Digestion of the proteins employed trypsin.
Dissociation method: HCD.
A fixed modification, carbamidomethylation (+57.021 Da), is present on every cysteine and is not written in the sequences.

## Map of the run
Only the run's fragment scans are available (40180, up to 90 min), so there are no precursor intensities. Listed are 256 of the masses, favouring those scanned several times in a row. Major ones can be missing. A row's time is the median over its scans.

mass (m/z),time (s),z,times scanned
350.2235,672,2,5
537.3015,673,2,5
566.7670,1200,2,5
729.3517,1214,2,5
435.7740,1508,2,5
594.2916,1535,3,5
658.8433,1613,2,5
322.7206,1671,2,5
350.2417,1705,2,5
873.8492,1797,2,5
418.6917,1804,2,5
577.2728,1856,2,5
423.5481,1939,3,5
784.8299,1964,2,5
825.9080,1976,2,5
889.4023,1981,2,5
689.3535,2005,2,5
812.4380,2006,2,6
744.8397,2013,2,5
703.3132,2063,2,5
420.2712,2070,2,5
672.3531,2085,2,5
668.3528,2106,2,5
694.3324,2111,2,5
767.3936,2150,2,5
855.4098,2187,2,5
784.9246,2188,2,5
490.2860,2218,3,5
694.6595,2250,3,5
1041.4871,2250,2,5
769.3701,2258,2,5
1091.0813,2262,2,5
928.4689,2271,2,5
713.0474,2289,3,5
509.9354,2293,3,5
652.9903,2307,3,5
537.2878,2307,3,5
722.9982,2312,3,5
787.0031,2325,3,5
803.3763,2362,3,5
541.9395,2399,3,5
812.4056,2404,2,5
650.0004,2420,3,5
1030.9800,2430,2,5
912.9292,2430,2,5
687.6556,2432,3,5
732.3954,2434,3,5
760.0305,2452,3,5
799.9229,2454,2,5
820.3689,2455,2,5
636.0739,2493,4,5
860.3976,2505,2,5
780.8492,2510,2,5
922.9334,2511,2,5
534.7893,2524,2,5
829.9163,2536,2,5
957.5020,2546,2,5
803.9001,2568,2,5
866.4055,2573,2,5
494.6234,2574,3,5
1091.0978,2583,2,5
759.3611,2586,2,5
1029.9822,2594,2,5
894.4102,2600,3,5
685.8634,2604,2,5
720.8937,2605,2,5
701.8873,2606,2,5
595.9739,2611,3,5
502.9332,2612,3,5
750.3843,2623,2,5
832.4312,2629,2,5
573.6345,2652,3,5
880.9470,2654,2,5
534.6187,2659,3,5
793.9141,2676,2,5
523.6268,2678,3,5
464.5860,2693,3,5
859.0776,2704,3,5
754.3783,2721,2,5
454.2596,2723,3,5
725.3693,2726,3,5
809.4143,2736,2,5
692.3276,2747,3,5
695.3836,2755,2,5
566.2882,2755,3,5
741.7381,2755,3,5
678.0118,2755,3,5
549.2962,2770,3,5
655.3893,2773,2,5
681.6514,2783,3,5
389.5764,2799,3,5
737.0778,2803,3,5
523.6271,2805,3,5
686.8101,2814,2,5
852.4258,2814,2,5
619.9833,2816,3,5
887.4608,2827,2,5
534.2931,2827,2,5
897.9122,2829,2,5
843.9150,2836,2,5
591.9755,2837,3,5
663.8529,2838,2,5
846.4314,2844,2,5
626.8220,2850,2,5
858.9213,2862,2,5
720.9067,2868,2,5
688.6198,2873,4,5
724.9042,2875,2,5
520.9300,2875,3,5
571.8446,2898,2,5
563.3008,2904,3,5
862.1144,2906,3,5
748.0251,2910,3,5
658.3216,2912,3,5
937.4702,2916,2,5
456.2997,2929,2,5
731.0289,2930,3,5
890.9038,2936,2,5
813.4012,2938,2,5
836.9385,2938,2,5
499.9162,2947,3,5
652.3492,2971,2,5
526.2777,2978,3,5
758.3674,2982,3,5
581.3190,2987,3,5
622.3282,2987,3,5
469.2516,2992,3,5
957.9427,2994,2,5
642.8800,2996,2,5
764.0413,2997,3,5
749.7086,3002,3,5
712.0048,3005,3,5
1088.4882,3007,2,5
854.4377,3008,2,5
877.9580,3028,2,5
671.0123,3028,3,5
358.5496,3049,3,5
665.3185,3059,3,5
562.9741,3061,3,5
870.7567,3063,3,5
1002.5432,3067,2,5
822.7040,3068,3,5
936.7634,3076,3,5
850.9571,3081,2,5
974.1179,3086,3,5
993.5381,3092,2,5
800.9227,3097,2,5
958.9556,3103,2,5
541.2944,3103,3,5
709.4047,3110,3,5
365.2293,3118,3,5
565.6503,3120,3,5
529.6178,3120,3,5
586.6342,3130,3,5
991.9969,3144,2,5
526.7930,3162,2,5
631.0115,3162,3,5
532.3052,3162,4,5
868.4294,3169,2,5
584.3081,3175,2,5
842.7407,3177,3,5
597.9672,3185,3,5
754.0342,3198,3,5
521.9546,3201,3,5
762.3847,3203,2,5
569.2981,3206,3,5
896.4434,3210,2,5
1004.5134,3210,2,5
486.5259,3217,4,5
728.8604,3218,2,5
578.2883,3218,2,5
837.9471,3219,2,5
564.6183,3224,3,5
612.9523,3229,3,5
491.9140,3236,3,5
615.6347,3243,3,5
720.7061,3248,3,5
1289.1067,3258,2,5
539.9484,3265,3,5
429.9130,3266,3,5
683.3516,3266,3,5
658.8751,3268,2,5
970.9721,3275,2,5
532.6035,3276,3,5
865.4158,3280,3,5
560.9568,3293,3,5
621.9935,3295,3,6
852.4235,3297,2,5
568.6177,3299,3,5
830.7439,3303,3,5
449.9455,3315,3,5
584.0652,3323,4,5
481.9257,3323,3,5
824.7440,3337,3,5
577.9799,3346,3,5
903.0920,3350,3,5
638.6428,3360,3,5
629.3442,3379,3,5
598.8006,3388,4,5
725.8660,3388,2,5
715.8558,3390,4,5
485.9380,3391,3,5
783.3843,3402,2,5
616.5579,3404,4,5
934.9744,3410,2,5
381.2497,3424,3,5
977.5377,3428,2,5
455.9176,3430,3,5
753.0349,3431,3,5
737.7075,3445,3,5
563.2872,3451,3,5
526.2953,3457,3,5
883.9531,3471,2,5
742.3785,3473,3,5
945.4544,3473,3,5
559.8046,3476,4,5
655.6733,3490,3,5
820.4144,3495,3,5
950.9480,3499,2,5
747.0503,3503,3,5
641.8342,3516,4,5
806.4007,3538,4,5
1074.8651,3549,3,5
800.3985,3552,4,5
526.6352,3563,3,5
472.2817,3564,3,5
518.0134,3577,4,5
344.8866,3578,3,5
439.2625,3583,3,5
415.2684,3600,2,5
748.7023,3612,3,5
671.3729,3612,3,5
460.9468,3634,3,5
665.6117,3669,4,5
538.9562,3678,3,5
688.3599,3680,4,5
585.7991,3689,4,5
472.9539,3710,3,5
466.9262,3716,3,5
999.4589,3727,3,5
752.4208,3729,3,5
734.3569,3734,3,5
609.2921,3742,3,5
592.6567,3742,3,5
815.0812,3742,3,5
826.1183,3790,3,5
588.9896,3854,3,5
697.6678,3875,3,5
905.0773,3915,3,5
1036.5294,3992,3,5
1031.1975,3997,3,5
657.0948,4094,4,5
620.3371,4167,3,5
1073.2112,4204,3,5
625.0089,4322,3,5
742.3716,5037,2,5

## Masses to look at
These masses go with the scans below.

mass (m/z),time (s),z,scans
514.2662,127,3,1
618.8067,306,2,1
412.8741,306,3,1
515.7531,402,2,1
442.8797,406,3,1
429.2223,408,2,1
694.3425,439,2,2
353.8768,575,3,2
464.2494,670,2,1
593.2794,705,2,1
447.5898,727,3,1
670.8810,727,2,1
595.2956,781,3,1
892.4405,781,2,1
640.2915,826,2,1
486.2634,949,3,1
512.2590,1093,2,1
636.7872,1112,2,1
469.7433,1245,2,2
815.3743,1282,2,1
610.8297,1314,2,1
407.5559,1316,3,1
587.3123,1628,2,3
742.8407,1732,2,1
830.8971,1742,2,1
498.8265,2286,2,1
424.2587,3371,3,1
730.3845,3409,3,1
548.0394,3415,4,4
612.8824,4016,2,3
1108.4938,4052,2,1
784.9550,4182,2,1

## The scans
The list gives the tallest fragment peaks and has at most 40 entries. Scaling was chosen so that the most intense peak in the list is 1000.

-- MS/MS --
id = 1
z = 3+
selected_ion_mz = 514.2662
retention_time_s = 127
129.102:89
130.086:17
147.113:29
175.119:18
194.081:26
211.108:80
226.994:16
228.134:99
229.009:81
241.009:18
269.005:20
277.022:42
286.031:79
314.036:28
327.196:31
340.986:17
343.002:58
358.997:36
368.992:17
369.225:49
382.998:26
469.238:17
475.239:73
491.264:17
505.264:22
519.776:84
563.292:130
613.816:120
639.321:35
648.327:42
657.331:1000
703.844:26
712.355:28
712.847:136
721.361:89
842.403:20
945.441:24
Best candidate: VQSTSGAQEQRPPR (99%)
Matched peaks: {"657.331": "y12(2+)", "712.847": "y13-NH3(2+)", "563.292": "y10(2+)", "613.816": "y11(2+)", "228.134": "b2", "721.361": "y13(2+)", "519.776": "y9(2+)", "211.108": "b2-NH3", "369.225": "y3", "648.327": "y12-H2O(2+)", "327.196": "y5(2+)", "712.355": "y13-H2O(2+)", "175.119": "y1", "491.264": "y8(2+)"}

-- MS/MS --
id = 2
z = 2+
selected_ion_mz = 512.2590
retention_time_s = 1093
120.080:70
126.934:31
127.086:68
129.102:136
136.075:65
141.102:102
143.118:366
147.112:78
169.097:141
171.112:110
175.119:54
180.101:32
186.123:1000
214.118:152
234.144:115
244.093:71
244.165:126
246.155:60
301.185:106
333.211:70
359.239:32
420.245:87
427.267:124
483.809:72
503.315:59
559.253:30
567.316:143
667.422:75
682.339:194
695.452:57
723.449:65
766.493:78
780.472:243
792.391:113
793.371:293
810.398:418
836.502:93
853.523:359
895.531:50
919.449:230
Best candidate: NVQDFSVSK (99%)
Matched peaks: {"186.123": "a2", "810.398": "y7", "793.371": "y7-NH3", "682.339": "y6", "214.118": "b2", "567.316": "y5", "129.102": "y1-H2O", "234.144": "y2", "792.391": "y7-H2O", "420.245": "y4", "147.112": "y1", "244.093": "int QD", "333.211": "y3", "120.080": "immonium F"}
Probable co-eluting peptide: GLSVRPLGPK, charge 2, m/z 512.32; its peaks: b2 171.112, y2 244.165, y3 301.185, y6 667.422, b7 723.449, y7 766.493, b8 780.472, y8 853.523

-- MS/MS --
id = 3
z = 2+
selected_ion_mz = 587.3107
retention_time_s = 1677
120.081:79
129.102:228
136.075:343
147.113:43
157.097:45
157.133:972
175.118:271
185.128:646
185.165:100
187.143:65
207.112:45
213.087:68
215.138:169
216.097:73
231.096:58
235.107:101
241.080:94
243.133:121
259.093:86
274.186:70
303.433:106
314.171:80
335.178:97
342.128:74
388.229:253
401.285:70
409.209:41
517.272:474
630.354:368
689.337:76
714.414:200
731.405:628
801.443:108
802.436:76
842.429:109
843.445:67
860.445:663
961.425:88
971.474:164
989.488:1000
Best candidate: ALEETLENVR (99%)
Matched peaks: {"989.488": "y8", "157.133": "a2", "860.445": "y7", "185.128": "b2", "731.405": "y6", "517.272": "y4", "630.354": "y5", "175.118": "y1", "388.229": "y3", "215.138": "int TL", "971.474": "y8-H2O", "243.133": "int LE", "842.429": "y7-H2O", "241.080": "int EE-H2O", "259.093": "int EE", "314.171": "b3", "274.186": "y2", "213.087": "int ET-H2O", "187.143": "int TL-CO", "231.096": "int ET"}

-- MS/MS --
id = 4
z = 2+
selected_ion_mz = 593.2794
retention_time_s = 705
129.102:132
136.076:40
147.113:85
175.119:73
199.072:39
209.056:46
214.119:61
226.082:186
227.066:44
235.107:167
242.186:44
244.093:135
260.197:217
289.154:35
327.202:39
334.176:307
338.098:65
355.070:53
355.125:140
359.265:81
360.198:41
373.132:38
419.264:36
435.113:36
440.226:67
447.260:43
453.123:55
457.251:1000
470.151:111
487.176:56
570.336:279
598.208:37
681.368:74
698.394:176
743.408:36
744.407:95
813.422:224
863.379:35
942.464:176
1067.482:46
Best candidate: ENEDQLPNAR (99%)
Matched peaks: {"457.251": "y4", "570.336": "y5", "813.422": "y7", "226.082": "b2-H2O", "698.394": "y6", "942.464": "y8", "355.125": "b3-H2O", "244.093": "b2", "470.151": "b4-H2O", "681.368": "y6-NH3", "175.119": "y1", "440.226": "y4-NH3", "487.176": "int NEDQ", "227.066": "b2-NH3", "360.198": "y3", "373.132": "b3", "598.208": "b5-H2O"}

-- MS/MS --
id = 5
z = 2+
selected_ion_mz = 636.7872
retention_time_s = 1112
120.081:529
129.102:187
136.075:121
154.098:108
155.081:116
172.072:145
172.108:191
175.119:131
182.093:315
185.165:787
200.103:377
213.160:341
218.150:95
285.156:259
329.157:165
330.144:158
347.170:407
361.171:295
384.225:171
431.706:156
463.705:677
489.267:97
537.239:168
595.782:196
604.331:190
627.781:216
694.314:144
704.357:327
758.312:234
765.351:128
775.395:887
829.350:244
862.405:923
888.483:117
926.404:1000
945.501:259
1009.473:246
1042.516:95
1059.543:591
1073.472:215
Best candidate: QAFPAGM(ox)SYER (99%)
Matched peaks: {"926.404": "y8", "862.405": "y8-CH4SO", "463.705": "y8(2+)", "120.081": "immonium F", "347.170": "b3", "200.103": "b2", "182.093": "b2-H2O", "1009.473": "y9-CH4SO", "829.350": "y7", "758.312": "y6", "627.781": "prec-H2O(2+)", "1073.472": "y9", "172.108": "a2", "537.239": "y9(2+)", "329.157": "b3-H2O", "330.144": "b3-NH3", "431.706": "y8-CH4SO(2+)", "694.314": "y6-CH4SO", "175.119": "y1", "765.351": "y7-CH4SO", "136.075": "immonium Y"}
Probable co-eluting peptide: IVNGIASQAAEAK, charge 2, m/z 636.35; its peaks: b2 213.160, y2 218.150, b4 384.225, y5 489.267, y7 704.357, y8 775.395, y9 888.483, y10 945.501, y11 1059.543

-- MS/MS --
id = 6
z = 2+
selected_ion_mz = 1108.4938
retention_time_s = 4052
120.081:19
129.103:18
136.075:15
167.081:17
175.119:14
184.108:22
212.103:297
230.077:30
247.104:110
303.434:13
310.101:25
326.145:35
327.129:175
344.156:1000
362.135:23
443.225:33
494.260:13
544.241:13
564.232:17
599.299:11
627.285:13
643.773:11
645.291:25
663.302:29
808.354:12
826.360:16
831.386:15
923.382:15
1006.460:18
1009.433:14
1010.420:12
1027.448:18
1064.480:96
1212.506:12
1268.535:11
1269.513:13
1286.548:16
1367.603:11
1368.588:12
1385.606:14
Best candidate: TTVM(ox)DVYNSMAGVVDSSVPNN (90%)
Matched peaks: {"344.156": "y3", "212.103": "int PN", "327.129": "y3-NH3", "247.104": "y2", "326.145": "y3-H2O", "443.225": "y4", "230.077": "y2-NH3", "663.302": "b6", "645.291": "b6-H2O", "362.135": "int VM(ox)D", "184.108": "int PN-CO", "1027.448": "b9", "564.232": "b5", "826.360": "b7", "1286.548": "b12", "831.386": "y8", "136.075": "immonium Y", "923.382": "b8-NH3", "1009.433": "b9-H2O", "1385.606": "b13", "1269.513": "b12-NH3", "808.354": "b7-H2O", "1368.588": "b13-NH3", "1010.420": "b9-NH3", "1268.535": "b12-H2O", "599.299": "b6-CH4SO", "1367.603": "b13-H2O"}

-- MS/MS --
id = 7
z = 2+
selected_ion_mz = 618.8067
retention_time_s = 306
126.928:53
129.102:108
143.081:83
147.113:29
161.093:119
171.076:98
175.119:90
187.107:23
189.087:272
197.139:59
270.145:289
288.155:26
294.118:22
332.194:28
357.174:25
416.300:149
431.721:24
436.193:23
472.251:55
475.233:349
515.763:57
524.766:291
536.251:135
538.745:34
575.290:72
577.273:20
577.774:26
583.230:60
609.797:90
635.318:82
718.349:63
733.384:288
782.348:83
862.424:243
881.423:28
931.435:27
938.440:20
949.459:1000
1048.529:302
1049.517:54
Best candidate: STVSEDSDKIR (99%)
Matched peaks: {"949.459": "y8", "475.233": "y8(2+)", "1048.529": "y9", "524.766": "y9(2+)", "270.145": "b3-H2O", "733.384": "y6", "189.087": "b2", "862.424": "y7", "416.300": "y3", "161.093": "a2", "171.076": "b2-H2O", "609.797": "prec-H2O(2+)", "175.119": "y1", "575.290": "y10(2+)", "515.763": "y9-H2O(2+)", "288.155": "b3", "357.174": "b4-H2O", "431.721": "y7(2+)", "187.107": "int VS"}

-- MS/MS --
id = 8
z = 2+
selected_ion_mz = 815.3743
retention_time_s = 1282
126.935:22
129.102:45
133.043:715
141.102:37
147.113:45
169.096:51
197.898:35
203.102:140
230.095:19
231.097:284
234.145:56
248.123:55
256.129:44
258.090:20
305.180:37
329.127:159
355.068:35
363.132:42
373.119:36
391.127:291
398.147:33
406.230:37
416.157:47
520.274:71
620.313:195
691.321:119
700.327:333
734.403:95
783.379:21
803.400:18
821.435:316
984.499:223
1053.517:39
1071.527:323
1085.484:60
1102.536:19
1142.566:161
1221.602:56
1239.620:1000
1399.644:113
Best candidate: TECPASYSLTNTASK (99%)
Matched peaks: {"1239.620": "y12", "133.043": "immonium C(cam)", "700.327": "y13(2+)", "1071.527": "y10", "821.435": "y8", "391.127": "b3", "231.097": "b2", "984.499": "y9", "620.313": "y12(2+)", "1142.566": "y11", "329.127": "int CPA", "203.102": "a2", "691.321": "y13-H2O(2+)", "1399.644": "y13", "734.403": "y7", "520.274": "y5", "234.145": "y2", "1221.602": "y12-H2O", "169.096": "int PA", "416.157": "int CPAS", "147.113": "y1", "129.102": "y1-H2O", "256.129": "int PAS", "363.132": "a3", "1053.517": "y10-H2O", "305.180": "y3", "406.230": "y4", "141.102": "int PA-CO", "373.119": "b3-H2O", "258.090": "int CP", "230.095": "int CP-CO"}

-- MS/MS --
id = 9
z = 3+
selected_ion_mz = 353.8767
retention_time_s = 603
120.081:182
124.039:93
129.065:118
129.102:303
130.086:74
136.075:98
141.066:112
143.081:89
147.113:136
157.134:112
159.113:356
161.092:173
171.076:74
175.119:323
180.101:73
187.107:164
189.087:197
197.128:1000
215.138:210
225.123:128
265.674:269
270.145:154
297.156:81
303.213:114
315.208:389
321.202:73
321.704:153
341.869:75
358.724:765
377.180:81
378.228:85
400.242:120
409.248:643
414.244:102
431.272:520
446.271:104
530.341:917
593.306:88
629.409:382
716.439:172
Best candidate: ELTSVVQKR (99%)
Matched peaks: {"530.341": "y4", "358.724": "y6(2+)", "409.248": "y7(2+)", "431.272": "y3", "315.208": "y5(2+)", "629.409": "y5", "159.113": "int SV-CO", "175.119": "y1", "265.674": "y4(2+)", "215.138": "a2", "189.087": "int TS", "161.092": "int TS-CO", "716.439": "y6", "187.107": "int SV", "225.123": "b2-H2O", "400.242": "y7-H2O(2+)", "303.213": "y2", "414.244": "y3-NH3", "171.076": "int TS-H2O"}

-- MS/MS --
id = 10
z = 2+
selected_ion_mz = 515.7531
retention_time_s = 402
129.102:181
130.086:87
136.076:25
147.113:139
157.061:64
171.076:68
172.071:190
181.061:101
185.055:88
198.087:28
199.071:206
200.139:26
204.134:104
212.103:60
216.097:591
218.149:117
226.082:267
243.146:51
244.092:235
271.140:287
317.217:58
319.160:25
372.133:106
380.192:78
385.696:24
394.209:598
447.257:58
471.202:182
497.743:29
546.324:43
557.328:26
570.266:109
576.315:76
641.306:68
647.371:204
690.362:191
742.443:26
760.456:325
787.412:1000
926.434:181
Best candidate: NEPNCVVAK (99%)
Matched peaks: {"787.412": "y7", "394.209": "y7(2+)", "216.097": "a2", "226.082": "b2-H2O", "244.092": "b2", "690.362": "y6", "471.202": "int PNCV", "129.102": "y1-H2O", "147.113": "y1", "218.149": "y2", "570.266": "int PNCVV", "372.133": "int PNC", "130.086": "y1-NH3", "576.315": "y5", "641.306": "int PNCVVA", "212.103": "int PN", "317.217": "y3", "200.139": "y2-H2O", "385.696": "y7-NH3(2+)"}

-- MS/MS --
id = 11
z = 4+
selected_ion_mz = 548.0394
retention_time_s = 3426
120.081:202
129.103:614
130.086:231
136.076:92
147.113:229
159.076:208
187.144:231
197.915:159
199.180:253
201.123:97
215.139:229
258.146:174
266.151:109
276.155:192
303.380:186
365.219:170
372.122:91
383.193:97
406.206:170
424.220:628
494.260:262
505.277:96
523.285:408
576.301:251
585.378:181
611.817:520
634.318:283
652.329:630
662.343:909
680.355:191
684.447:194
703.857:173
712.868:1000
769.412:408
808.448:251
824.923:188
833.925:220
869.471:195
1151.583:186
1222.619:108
Best candidate: TGPPAVELTTADEVKEFKEK (99%)
Matched peaks: {"712.868": "y12(2+)", "662.343": "y11(2+)", "652.329": "b7", "424.220": "b5", "129.103": "y1-H2O", "611.817": "y10(2+)", "523.285": "b6", "769.412": "y13(2+)", "634.318": "b7-H2O", "494.260": "int PPAVE", "808.448": "y6", "576.301": "y9(2+)", "130.086": "y1-NH3", "187.144": "int LT-CO", "147.113": "y1", "215.139": "int LT", "833.925": "y14(2+)", "159.076": "b2", "120.081": "immonium F", "276.155": "y2", "680.355": "y5", "824.923": "y14-H2O(2+)", "1151.583": "y9", "258.146": "y2-H2O", "703.857": "y12-H2O(2+)", "365.219": "int PPAV", "406.206": "b5-H2O", "266.151": "int PPA", "1222.619": "y10", "505.277": "b6-H2O"}

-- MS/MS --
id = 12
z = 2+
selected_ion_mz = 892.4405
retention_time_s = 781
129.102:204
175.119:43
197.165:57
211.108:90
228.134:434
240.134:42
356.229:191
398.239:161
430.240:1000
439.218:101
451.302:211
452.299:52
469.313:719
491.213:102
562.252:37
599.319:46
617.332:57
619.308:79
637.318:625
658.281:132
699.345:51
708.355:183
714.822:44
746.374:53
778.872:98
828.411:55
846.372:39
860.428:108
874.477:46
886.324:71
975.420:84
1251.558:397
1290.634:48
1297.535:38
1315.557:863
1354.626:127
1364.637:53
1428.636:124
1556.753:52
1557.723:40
Best candidate: VQKLPQDEM(ox)GPDPSAR (99%)
Matched peaks: {"430.240": "y4", "1315.557": "y12", "469.313": "b4", "228.134": "b2", "1251.558": "y12-CH4SO", "451.302": "b4-H2O", "356.229": "b3", "658.281": "y12(2+)", "1354.626": "b12", "1428.636": "y13", "778.872": "y14(2+)", "211.108": "b2-NH3", "975.420": "y9", "1364.637": "y13-CH4SO", "699.345": "y7", "1290.634": "b12-CH4SO", "714.822": "y13(2+)", "175.119": "y1", "846.372": "y8", "1297.535": "y12-H2O"}

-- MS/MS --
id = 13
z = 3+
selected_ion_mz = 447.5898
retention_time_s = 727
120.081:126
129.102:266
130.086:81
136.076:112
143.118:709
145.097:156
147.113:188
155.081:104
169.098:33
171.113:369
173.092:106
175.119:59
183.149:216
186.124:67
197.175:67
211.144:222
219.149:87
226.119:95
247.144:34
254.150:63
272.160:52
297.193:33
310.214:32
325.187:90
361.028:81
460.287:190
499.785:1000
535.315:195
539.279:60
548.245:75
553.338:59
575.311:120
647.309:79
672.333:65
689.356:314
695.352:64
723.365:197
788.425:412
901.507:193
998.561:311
Best candidate: VATAPLVNDGAGKK (99%)
Matched peaks: {"499.785": "y10(2+)", "143.118": "a2", "788.425": "y8", "171.113": "b2", "689.356": "y7", "998.561": "y10", "129.102": "y1-H2O", "211.144": "int PL", "183.149": "int PL-CO", "901.507": "y9", "460.287": "y5", "147.113": "y1", "145.097": "int AT-CO", "575.311": "y6", "173.092": "int AT", "155.081": "int AT-H2O", "325.187": "b4-H2O", "130.086": "y1-NH3", "186.124": "int GK", "672.333": "y7-NH3", "254.150": "b3-H2O", "539.279": "int PLVND", "553.338": "b6", "272.160": "b3", "169.098": "int AP", "310.214": "int PLV"}

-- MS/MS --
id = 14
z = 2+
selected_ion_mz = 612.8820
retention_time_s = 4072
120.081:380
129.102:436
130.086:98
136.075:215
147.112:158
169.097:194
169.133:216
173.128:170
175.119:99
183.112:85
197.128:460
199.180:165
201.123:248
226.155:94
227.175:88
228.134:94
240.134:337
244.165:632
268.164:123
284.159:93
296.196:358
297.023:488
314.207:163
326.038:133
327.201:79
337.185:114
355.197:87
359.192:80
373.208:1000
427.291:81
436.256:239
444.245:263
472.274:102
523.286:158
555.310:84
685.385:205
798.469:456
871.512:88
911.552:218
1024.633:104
Best candidate: LSLILNVIDPK (99%)
Matched peaks: {"244.165": "y2", "798.469": "y7", "129.102": "y1-H2O", "296.196": "b3-H2O", "201.123": "b2", "911.552": "y8", "685.385": "y6", "173.128": "a2", "314.207": "b3", "147.112": "y1", "1024.633": "y9", "472.274": "y4", "130.086": "y1-NH3", "226.155": "y2-H2O", "183.112": "b2-H2O", "427.291": "b4", "359.192": "y3", "327.201": "int LNV"}

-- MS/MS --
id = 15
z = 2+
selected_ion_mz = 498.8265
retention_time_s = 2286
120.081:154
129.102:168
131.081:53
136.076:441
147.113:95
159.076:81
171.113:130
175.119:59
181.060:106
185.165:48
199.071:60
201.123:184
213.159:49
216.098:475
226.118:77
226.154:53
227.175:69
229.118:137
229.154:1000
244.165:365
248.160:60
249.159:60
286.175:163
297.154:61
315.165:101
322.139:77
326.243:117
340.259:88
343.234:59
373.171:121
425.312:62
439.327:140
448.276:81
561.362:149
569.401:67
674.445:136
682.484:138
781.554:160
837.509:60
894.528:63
Best candidate: SQVIILVPK (99%)
Matched peaks: {"216.098": "b2", "244.165": "y2", "129.102": "y1-H2O", "781.554": "y7", "439.327": "int VIIL", "682.484": "y6", "326.243": "int VII", "315.165": "b3", "147.113": "y1", "340.259": "int IIL", "569.401": "y5", "297.154": "b3-H2O", "199.071": "b2-NH3", "343.234": "y3", "226.154": "y2-H2O"}

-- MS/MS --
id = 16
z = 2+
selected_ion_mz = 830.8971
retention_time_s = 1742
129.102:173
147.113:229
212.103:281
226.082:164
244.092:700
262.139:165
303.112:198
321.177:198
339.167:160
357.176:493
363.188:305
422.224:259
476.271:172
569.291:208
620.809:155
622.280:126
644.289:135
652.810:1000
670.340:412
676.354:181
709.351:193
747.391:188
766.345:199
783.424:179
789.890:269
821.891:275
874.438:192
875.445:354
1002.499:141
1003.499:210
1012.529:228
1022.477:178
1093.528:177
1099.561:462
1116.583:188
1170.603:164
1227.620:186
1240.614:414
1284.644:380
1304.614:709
Best candidate: QDLPNAM(ox)QAAEITDK (99%)
Matched peaks: {"652.810": "y12(2+)", "1304.614": "y12", "244.092": "b2", "357.176": "b3", "1240.614": "y12-CH4SO", "875.445": "y8", "363.188": "y3", "212.103": "int PN", "821.891": "prec-H2O(2+)", "147.113": "y1", "709.351": "y13(2+)", "747.391": "y7", "676.354": "y6", "1022.477": "y9", "129.102": "y1-H2O", "476.271": "y4", "262.139": "y2", "226.082": "b2-H2O", "339.167": "b3-H2O", "620.809": "y12-CH4SO(2+)", "622.280": "b6-NH3"}

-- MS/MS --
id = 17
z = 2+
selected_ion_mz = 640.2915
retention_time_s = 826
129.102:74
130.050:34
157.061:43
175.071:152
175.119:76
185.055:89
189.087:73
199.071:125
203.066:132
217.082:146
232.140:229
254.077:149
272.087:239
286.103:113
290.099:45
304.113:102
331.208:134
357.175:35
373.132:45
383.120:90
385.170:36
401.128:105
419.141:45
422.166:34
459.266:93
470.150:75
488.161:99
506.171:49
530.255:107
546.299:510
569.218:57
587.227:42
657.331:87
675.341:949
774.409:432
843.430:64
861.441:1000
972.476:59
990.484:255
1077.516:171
Best candidate: DSSESVESQVGR (99%)
Matched peaks: {"861.441": "y8", "675.341": "y6", "546.299": "y5", "774.409": "y7", "990.484": "y9", "272.087": "b3-H2O", "232.140": "y2", "1077.516": "y10", "175.071": "a2", "217.082": "int SE", "331.208": "y3", "203.066": "b2", "199.071": "int SE-H2O", "286.103": "int SSE-H2O", "530.255": "y10-H2O(2+)", "401.128": "b4-H2O", "304.113": "int SSE", "488.161": "b5-H2O", "459.266": "y4", "185.055": "b2-H2O", "657.331": "y6-H2O", "175.119": "y1", "189.087": "int SE-CO", "843.430": "y8-H2O", "972.476": "y9-H2O", "506.171": "b5", "290.099": "b3", "419.141": "b4", "587.227": "b6-H2O"}

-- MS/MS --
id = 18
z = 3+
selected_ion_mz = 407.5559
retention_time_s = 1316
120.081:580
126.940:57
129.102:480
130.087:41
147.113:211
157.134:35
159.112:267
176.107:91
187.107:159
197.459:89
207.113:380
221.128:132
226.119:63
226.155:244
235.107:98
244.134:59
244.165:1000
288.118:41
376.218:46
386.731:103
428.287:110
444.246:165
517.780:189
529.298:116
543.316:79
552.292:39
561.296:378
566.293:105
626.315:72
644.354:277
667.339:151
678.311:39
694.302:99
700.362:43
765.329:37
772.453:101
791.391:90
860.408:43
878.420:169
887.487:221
Best candidate: VSFDKTDALPK (99%)
Matched peaks: {"244.165": "y2", "120.081": "immonium F", "129.102": "y1-H2O", "207.113": "int SF-CO", "561.296": "y10(2+)", "644.354": "y6", "159.112": "a2", "226.155": "y2-H2O", "887.487": "y8", "147.113": "y1", "517.780": "y9(2+)", "444.246": "y8(2+)", "187.107": "b2", "428.287": "y4", "386.731": "y7(2+)", "772.453": "y7", "235.107": "int SF", "543.316": "y5", "130.087": "y1-NH3", "288.118": "int TDA", "552.292": "y10-H2O(2+)"}

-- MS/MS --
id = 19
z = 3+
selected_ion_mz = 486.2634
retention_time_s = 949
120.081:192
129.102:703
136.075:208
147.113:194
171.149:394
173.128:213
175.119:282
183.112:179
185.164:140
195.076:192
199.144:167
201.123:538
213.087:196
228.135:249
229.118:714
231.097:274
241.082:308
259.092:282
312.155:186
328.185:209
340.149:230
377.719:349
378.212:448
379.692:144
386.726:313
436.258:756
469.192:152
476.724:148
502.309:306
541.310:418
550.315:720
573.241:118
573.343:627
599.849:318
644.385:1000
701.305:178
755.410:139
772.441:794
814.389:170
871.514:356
Best candidate: EEVEVVQAAAQKR (99%)
Matched peaks: {"644.385": "y6", "772.441": "y7", "436.258": "y8(2+)", "550.315": "y10(2+)", "229.118": "int EV", "573.343": "y5", "201.123": "int EV-CO", "378.212": "y7-NH3(2+)", "541.310": "y10-H2O(2+)", "171.149": "int VV-CO", "871.514": "y8", "599.849": "y11(2+)", "386.726": "y7(2+)", "241.082": "b2-H2O", "502.309": "y4", "175.119": "y1", "259.092": "b2", "231.097": "a2", "228.135": "int VQ", "340.149": "b3-H2O", "328.185": "int VEV", "199.144": "int VV", "469.192": "b4-H2O", "755.410": "y7-NH3"}

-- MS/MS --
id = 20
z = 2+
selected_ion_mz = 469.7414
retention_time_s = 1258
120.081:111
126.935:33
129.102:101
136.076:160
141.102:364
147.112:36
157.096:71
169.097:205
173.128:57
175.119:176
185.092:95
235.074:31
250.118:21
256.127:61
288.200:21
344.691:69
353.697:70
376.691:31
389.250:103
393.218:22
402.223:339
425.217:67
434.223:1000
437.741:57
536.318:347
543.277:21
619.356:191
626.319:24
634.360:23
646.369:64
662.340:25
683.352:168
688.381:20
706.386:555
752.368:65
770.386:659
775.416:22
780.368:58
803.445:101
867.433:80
Best candidate: APSM(ox)FTIR (99%)
Matched peaks: {"434.223": "y7(2+)", "770.386": "y6", "706.386": "y6-CH4SO", "141.102": "a2", "536.318": "y4", "402.223": "y7-CH4SO(2+)", "169.097": "b2", "619.356": "y5-CH4SO", "175.119": "y1", "683.352": "y5", "120.081": "immonium F", "389.250": "y3", "185.092": "int PS", "867.433": "y7", "157.096": "int PS-CO", "425.217": "y7-H2O(2+)", "752.368": "y6-H2O", "256.127": "b3", "437.741": "prec-CH4SO(2+)", "376.691": "y6-H2O(2+)", "235.074": "int SM(ox)", "288.200": "y2"}

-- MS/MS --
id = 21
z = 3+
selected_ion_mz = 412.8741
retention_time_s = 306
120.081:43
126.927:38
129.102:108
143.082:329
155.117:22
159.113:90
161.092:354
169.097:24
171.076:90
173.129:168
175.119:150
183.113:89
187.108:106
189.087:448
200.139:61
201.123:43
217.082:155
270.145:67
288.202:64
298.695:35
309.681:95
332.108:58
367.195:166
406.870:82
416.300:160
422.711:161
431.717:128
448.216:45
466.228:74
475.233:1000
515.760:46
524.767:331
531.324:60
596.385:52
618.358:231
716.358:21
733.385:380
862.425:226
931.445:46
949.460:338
The same neutral mass as scan 7, at another charge and at about the same time. Recurring here: that scan's y1, y3, y6, y7, y7(2+), y8, y8(2+) and y9(2+).
Best candidate: STVSEDSDKIR (99%)
Matched peaks: {"475.233": "y8(2+)", "189.087": "b2", "733.385": "y6", "161.092": "a2", "949.460": "y8", "524.767": "y9(2+)", "618.358": "y5", "862.425": "y7", "173.129": "int TV-CO", "367.195": "y6(2+)", "422.711": "y7-H2O(2+)", "416.300": "y3", "217.082": "int SE", "175.119": "y1", "431.717": "y7(2+)", "187.108": "int VS", "309.681": "y5(2+)", "159.113": "int VS-CO", "171.076": "b2-H2O", "183.113": "int TV-H2O", "406.870": "prec-H2O(3+)", "466.228": "y8-H2O(2+)", "270.145": "b3-H2O", "288.202": "y2", "200.139": "y3-NH3(2+)", "531.324": "y4", "332.108": "int SED", "515.760": "y9-H2O(2+)", "931.445": "y8-H2O", "201.123": "int TV", "169.097": "int VS-H2O", "716.358": "y6-NH3"}

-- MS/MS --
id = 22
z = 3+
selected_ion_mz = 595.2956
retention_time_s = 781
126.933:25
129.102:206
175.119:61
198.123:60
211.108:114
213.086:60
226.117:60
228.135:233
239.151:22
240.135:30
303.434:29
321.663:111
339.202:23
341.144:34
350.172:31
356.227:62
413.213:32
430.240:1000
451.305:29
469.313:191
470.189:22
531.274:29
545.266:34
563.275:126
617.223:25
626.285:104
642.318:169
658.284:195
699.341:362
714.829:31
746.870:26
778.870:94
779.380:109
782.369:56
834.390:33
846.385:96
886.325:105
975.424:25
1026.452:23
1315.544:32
Same neutral mass as scan 12, in a different charge state and at about the same time. Recurring here: scan 12's y4, y7, y8, y9, y12, y12(2+), y13(2+) and y14(2+).
Best candidate: VQKLPQDEM(ox)GPDPSAR (99%)
Matched peaks: {"430.240": "y4", "699.341": "y7", "228.135": "b2", "658.284": "y12(2+)", "469.313": "b4", "642.318": "y6", "563.275": "b10-NH3(2+)", "211.108": "b2-NH3", "321.663": "y6(2+)", "626.285": "y12-CH4SO(2+)", "846.385": "y8", "778.870": "y14(2+)", "356.227": "b3", "175.119": "y1", "213.086": "int PD", "226.117": "int PQ", "198.123": "int PQ-CO", "341.144": "int PQD", "545.266": "y5", "834.390": "y15-NH3(2+)", "413.213": "y4-NH3", "1315.544": "y12", "714.829": "y13(2+)", "350.172": "y7(2+)", "451.305": "b4-H2O", "746.870": "y14-CH4SO(2+)", "975.424": "y9", "617.223": "int PQDEM(ox)", "1026.452": "y10-CH4SO", "339.202": "b3-NH3", "470.189": "int PQDE"}

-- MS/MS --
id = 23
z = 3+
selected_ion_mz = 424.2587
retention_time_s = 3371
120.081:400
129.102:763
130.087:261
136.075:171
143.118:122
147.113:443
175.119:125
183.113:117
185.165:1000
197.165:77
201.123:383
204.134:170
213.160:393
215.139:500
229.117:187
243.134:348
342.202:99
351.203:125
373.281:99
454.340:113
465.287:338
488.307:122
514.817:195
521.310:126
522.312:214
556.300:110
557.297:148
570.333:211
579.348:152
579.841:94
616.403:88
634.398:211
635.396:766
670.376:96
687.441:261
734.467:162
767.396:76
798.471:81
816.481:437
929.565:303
Best candidate: IEVLEGK(me)DLIK (45%) or IEVLE(me)GKDLIK (25%) or another sequence or form (30%)
Same sequence; the site is what is uncertain.
Matched peaks (best match): {"129.102": "y1-H2O", "215.139": "a2", "147.113": "y1", "816.481": "y7", "243.134": "b2", "465.287": "y8(2+)", "929.565": "y8", "687.441": "y6", "130.087": "y1-NH3", "570.333": "y10-H2O(2+)", "514.817": "y9(2+)", "488.307": "y4", "342.202": "b3", "373.281": "y3", "798.471": "y7-H2O"}

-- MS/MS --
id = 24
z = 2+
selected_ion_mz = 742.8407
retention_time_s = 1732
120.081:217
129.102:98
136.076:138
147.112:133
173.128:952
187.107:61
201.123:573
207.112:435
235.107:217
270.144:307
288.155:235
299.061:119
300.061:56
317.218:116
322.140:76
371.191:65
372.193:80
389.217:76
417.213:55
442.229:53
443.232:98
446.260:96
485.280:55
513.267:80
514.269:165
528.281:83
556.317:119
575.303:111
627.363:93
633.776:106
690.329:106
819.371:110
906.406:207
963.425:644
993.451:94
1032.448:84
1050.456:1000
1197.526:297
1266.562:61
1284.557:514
Best candidate: SLSFSGSEDEEGIK (99%)
Matched peaks: {"1050.456": "y10", "173.128": "a2", "963.425": "y9", "201.123": "b2", "1284.557": "y12", "207.112": "int SF-CO", "270.144": "b3-H2O", "1197.526": "y11", "288.155": "b3", "120.081": "immonium F", "235.107": "int SF", "906.406": "y8", "147.112": "y1", "317.218": "y3", "575.303": "y5", "819.371": "y7", "633.776": "y12-H2O(2+)", "690.329": "y6", "129.102": "y1-H2O", "446.260": "y4", "1032.448": "y10-H2O", "322.140": "int SFS", "417.213": "b4-H2O"}

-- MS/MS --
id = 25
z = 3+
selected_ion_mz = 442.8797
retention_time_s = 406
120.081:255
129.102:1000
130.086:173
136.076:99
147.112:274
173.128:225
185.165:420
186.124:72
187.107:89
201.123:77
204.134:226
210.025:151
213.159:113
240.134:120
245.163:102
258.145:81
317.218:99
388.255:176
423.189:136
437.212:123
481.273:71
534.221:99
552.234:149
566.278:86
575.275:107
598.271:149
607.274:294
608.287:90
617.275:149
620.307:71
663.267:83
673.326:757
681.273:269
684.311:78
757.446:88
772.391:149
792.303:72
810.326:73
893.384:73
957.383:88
Best candidate: IKQFEEEM(ox)EK (99%)
Matched peaks: {"129.102": "y1-H2O", "607.274": "y9(2+)", "147.112": "y1", "681.273": "y5", "120.081": "immonium F", "130.086": "y1-NH3", "598.271": "y9-H2O(2+)", "552.234": "y4", "617.275": "y5-CH4SO", "423.189": "y3", "575.275": "y9-CH4SO(2+)", "534.221": "y4-H2O", "957.383": "y7", "663.267": "y5-H2O", "258.145": "y2-H2O", "893.384": "y7-CH4SO", "810.326": "y6", "792.303": "y6-H2O"}

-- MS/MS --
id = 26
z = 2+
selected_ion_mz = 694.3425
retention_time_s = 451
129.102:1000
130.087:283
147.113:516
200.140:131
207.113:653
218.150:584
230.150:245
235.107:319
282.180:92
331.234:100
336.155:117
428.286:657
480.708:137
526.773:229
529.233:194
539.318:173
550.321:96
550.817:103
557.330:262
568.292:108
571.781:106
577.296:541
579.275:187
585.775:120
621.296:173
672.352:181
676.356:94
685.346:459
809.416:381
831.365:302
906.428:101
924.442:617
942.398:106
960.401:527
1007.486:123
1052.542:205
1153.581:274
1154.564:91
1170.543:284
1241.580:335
Best candidate: SFTKDHDEPLAK (90%)
Matched peaks: {"129.102": "y1-H2O", "428.286": "y4", "207.113": "a2", "924.442": "y8", "218.150": "y2", "577.296": "y10(2+)", "960.401": "b8", "147.113": "y1", "685.346": "prec-H2O(2+)", "809.416": "y7", "1241.580": "b11", "235.107": "b2", "831.365": "b7", "1170.543": "b10", "130.087": "y1-NH3", "1153.581": "y10", "557.330": "y5", "230.150": "int TK", "526.773": "y9(2+)", "1052.542": "y9", "529.233": "b9(2+)", "579.275": "b5", "672.352": "y6", "621.296": "b11(2+)", "539.318": "y5-H2O", "480.708": "b8(2+)", "200.140": "y2-H2O", "585.775": "b10(2+)", "336.155": "b3", "568.292": "y10-H2O(2+)", "942.398": "b8-H2O", "906.428": "y8-H2O", "331.234": "y3", "282.180": "int PLA"}

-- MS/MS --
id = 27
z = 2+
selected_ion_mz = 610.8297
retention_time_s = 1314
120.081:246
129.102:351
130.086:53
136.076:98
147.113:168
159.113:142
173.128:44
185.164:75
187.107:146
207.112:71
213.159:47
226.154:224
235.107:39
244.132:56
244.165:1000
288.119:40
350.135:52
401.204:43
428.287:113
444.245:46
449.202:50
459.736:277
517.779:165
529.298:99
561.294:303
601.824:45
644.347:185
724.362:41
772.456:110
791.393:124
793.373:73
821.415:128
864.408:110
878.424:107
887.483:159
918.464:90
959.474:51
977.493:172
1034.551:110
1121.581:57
Same neutral mass as scan 18, at another charge and at about the same time. Recurring here: that scan's y1, y2, y4, y7, y8, y8(2+), y9(2+) and y10(2+).
Best candidate: VSFDKTDALPK (99%)
Matched peaks: {"244.165": "y2", "129.102": "y1-H2O", "561.294": "y10(2+)", "120.081": "immonium F", "226.154": "y2-H2O", "977.493": "b9", "147.113": "y1", "517.779": "y9(2+)", "887.483": "y8", "187.107": "b2", "159.113": "a2", "428.287": "y4", "772.456": "y7", "864.408": "b8", "1034.551": "y9", "793.373": "b7", "207.112": "int SF-CO", "1121.581": "y10", "130.086": "y1-NH3", "350.135": "int SFD", "959.474": "b9-H2O", "449.202": "b4", "444.245": "y8(2+)", "601.824": "prec-H2O(2+)", "401.204": "int TDAL", "288.119": "int TDA", "235.107": "int SF"}

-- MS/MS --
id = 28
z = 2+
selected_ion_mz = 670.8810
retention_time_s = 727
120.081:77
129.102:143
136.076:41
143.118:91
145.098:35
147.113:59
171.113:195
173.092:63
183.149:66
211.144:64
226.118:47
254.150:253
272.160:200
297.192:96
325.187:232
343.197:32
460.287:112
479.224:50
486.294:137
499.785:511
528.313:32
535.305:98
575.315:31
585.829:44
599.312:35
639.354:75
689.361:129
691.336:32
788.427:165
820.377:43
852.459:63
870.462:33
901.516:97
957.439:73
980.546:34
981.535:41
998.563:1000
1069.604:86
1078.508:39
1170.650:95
Same neutral mass as scan 13, in a different charge state and at about the same time. Shared peaks include scan 13's y1, y5, y6, y7, y8, y9, y10 and y10(2+).
Best candidate: VATAPLVNDGAGKK (99%)
Matched peaks: {"998.563": "y10", "499.785": "y10(2+)", "254.150": "b3-H2O", "325.187": "b4-H2O", "272.160": "b3", "171.113": "b2", "788.427": "y8", "129.102": "y1-H2O", "689.361": "y7", "460.287": "y5", "535.305": "y11(2+)", "901.516": "y9", "1170.650": "y12", "143.118": "a2", "1069.604": "y11", "183.149": "int PL-CO", "211.144": "int PL", "173.092": "int AT", "147.113": "y1", "585.829": "y12(2+)", "981.535": "y10-NH3", "145.098": "int AT-CO", "980.546": "y10-H2O", "343.197": "b4", "575.315": "y6"}

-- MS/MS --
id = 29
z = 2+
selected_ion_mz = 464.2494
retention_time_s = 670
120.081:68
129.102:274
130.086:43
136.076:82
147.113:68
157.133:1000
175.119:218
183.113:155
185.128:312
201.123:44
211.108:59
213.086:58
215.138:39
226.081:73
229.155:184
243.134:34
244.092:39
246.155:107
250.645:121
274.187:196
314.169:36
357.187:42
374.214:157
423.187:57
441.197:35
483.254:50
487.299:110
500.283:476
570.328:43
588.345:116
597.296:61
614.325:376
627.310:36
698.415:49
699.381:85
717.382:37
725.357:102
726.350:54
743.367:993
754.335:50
Best candidate: AIENPEVR (98%)
Matched peaks: {"157.133": "a2", "743.367": "y6", "500.283": "y4", "614.325": "y5", "185.128": "b2", "175.119": "y1", "274.187": "y2", "250.645": "y4(2+)", "725.357": "y6-H2O", "226.081": "int EN-H2O", "597.296": "y5-NH3", "483.254": "y4-NH3", "215.138": "int IE-CO", "244.092": "int EN", "314.169": "b3", "243.134": "int IE"}

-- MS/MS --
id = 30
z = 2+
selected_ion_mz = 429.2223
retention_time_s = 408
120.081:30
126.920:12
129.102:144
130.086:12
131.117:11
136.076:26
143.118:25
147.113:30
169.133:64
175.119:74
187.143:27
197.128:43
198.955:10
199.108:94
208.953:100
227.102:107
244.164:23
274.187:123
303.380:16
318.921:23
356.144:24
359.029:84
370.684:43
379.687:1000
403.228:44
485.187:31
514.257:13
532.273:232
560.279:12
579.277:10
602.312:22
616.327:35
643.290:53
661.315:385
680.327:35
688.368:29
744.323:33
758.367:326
Best candidate: VPEEEVR (98%)
Matched peaks: {"379.687": "y6(2+)", "661.315": "y5", "758.367": "y6", "532.273": "y4", "274.187": "y2", "227.102": "int PE", "199.108": "int PE-CO", "175.119": "y1", "169.133": "a2", "403.228": "y3", "370.684": "y6-H2O(2+)", "197.128": "b2", "485.187": "int PEEE", "356.144": "int PEE", "514.257": "y4-H2O"}

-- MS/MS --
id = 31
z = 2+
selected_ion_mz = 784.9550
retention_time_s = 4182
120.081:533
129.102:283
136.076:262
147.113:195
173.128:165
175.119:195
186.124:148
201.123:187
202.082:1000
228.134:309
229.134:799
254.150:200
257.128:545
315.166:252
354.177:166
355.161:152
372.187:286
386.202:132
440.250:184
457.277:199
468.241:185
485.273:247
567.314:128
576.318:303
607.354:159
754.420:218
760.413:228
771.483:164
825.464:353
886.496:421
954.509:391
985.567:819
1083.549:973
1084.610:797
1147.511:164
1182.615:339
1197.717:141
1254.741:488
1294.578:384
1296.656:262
Best candidate: SNIGLVVDNLANIVK (99%)
Matched peaks: {"202.082": "b2", "985.567": "y9", "1254.741": "y12", "886.496": "y8", "372.187": "b4", "129.102": "y1-H2O", "315.166": "b3", "485.273": "b5", "457.277": "a5", "147.113": "y1", "468.241": "b5-NH3", "354.177": "b4-H2O", "355.161": "b4-NH3", "1197.717": "y11", "567.314": "b6-NH3"}
Probable co-eluting peptide: ASINVEEAFFTLAR, charge 2, m/z 784.41; its peaks: y1 175.119, b4 386.202, y5 607.354, y6 754.420, y7 825.464, y8 954.509, y9 1083.549, y10 1182.615, y11 1296.656

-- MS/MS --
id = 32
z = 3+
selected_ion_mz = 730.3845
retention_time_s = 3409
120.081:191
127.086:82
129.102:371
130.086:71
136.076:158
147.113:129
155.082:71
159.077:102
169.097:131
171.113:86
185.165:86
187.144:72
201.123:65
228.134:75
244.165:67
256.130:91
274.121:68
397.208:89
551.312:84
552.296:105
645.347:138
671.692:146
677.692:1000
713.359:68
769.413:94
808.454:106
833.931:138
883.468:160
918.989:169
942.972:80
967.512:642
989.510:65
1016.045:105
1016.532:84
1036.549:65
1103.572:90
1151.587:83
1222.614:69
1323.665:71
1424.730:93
The same neutral mass as scan 11, in a different charge state and at about the same time. Shared peaks include scan 11's b2, y1, y6, y9, y10, y13(2+) and y14(2+).
Best candidate: TGPPAVELTTADEVKEFKEK (99%)
Matched peaks: {"677.692": "y18(3+)", "967.512": "b10", "129.102": "y1-H2O", "120.081": "immonium F", "918.989": "y16(2+)", "883.468": "y15(2+)", "645.347": "y17(3+)", "833.931": "y14(2+)", "169.097": "int PA", "147.113": "y1", "808.454": "y6", "1016.045": "y18(2+)", "159.077": "b2", "769.413": "y13(2+)", "1424.730": "y12", "256.130": "b3", "397.208": "int PAVE", "171.113": "int AV", "551.312": "y4", "1151.587": "y9", "127.086": "int GP-CO", "228.134": "a3", "130.086": "y1-NH3", "1323.665": "y11", "155.082": "int GP", "1222.614": "y10", "1036.549": "y8"}

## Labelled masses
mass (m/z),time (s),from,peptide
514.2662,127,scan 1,VQSTSGAQEQRPPR
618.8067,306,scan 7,STVSEDSDKIR
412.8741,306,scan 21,STVSEDSDKIR
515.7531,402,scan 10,NEPNCVVAK
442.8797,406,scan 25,IKQFEEEM(ox)EK
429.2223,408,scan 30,VPEEEVR
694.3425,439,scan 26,SFTKDHDEPLAK
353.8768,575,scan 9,ELTSVVQKR
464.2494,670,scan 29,AIENPEVR
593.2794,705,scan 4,ENEDQLPNAR
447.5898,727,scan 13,VATAPLVNDGAGKK
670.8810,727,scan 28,VATAPLVNDGAGKK
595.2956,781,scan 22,VQKLPQDEM(ox)GPDPSAR
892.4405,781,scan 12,VQKLPQDEM(ox)GPDPSAR
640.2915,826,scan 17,DSSESVESQVGR
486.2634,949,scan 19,EEVEVVQAAAQKR
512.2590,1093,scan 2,NVQDFSVSK
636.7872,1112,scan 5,QAFPAGM(ox)SYER
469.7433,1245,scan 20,APSM(ox)FTIR
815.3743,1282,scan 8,TECPASYSLTNTASK
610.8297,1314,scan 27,VSFDKTDALPK
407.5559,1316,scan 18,VSFDKTDALPK
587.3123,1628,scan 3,ALEETLENVR
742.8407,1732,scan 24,SLSFSGSEDEEGIK
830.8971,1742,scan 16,QDLPNAM(ox)QAAEITDK
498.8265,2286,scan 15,SQVIILVPK
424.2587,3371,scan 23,IEVLEGK(me)DLIK (only a guess)
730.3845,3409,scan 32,TGPPAVELTTADEVKEFKEK
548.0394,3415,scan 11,TGPPAVELTTADEVKEFKEK
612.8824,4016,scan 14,LSLILNVIDPK
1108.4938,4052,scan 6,TTVM(ox)DVYNSMAGVVDSSVPNN
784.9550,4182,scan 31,SNIGLVVDNLANIVK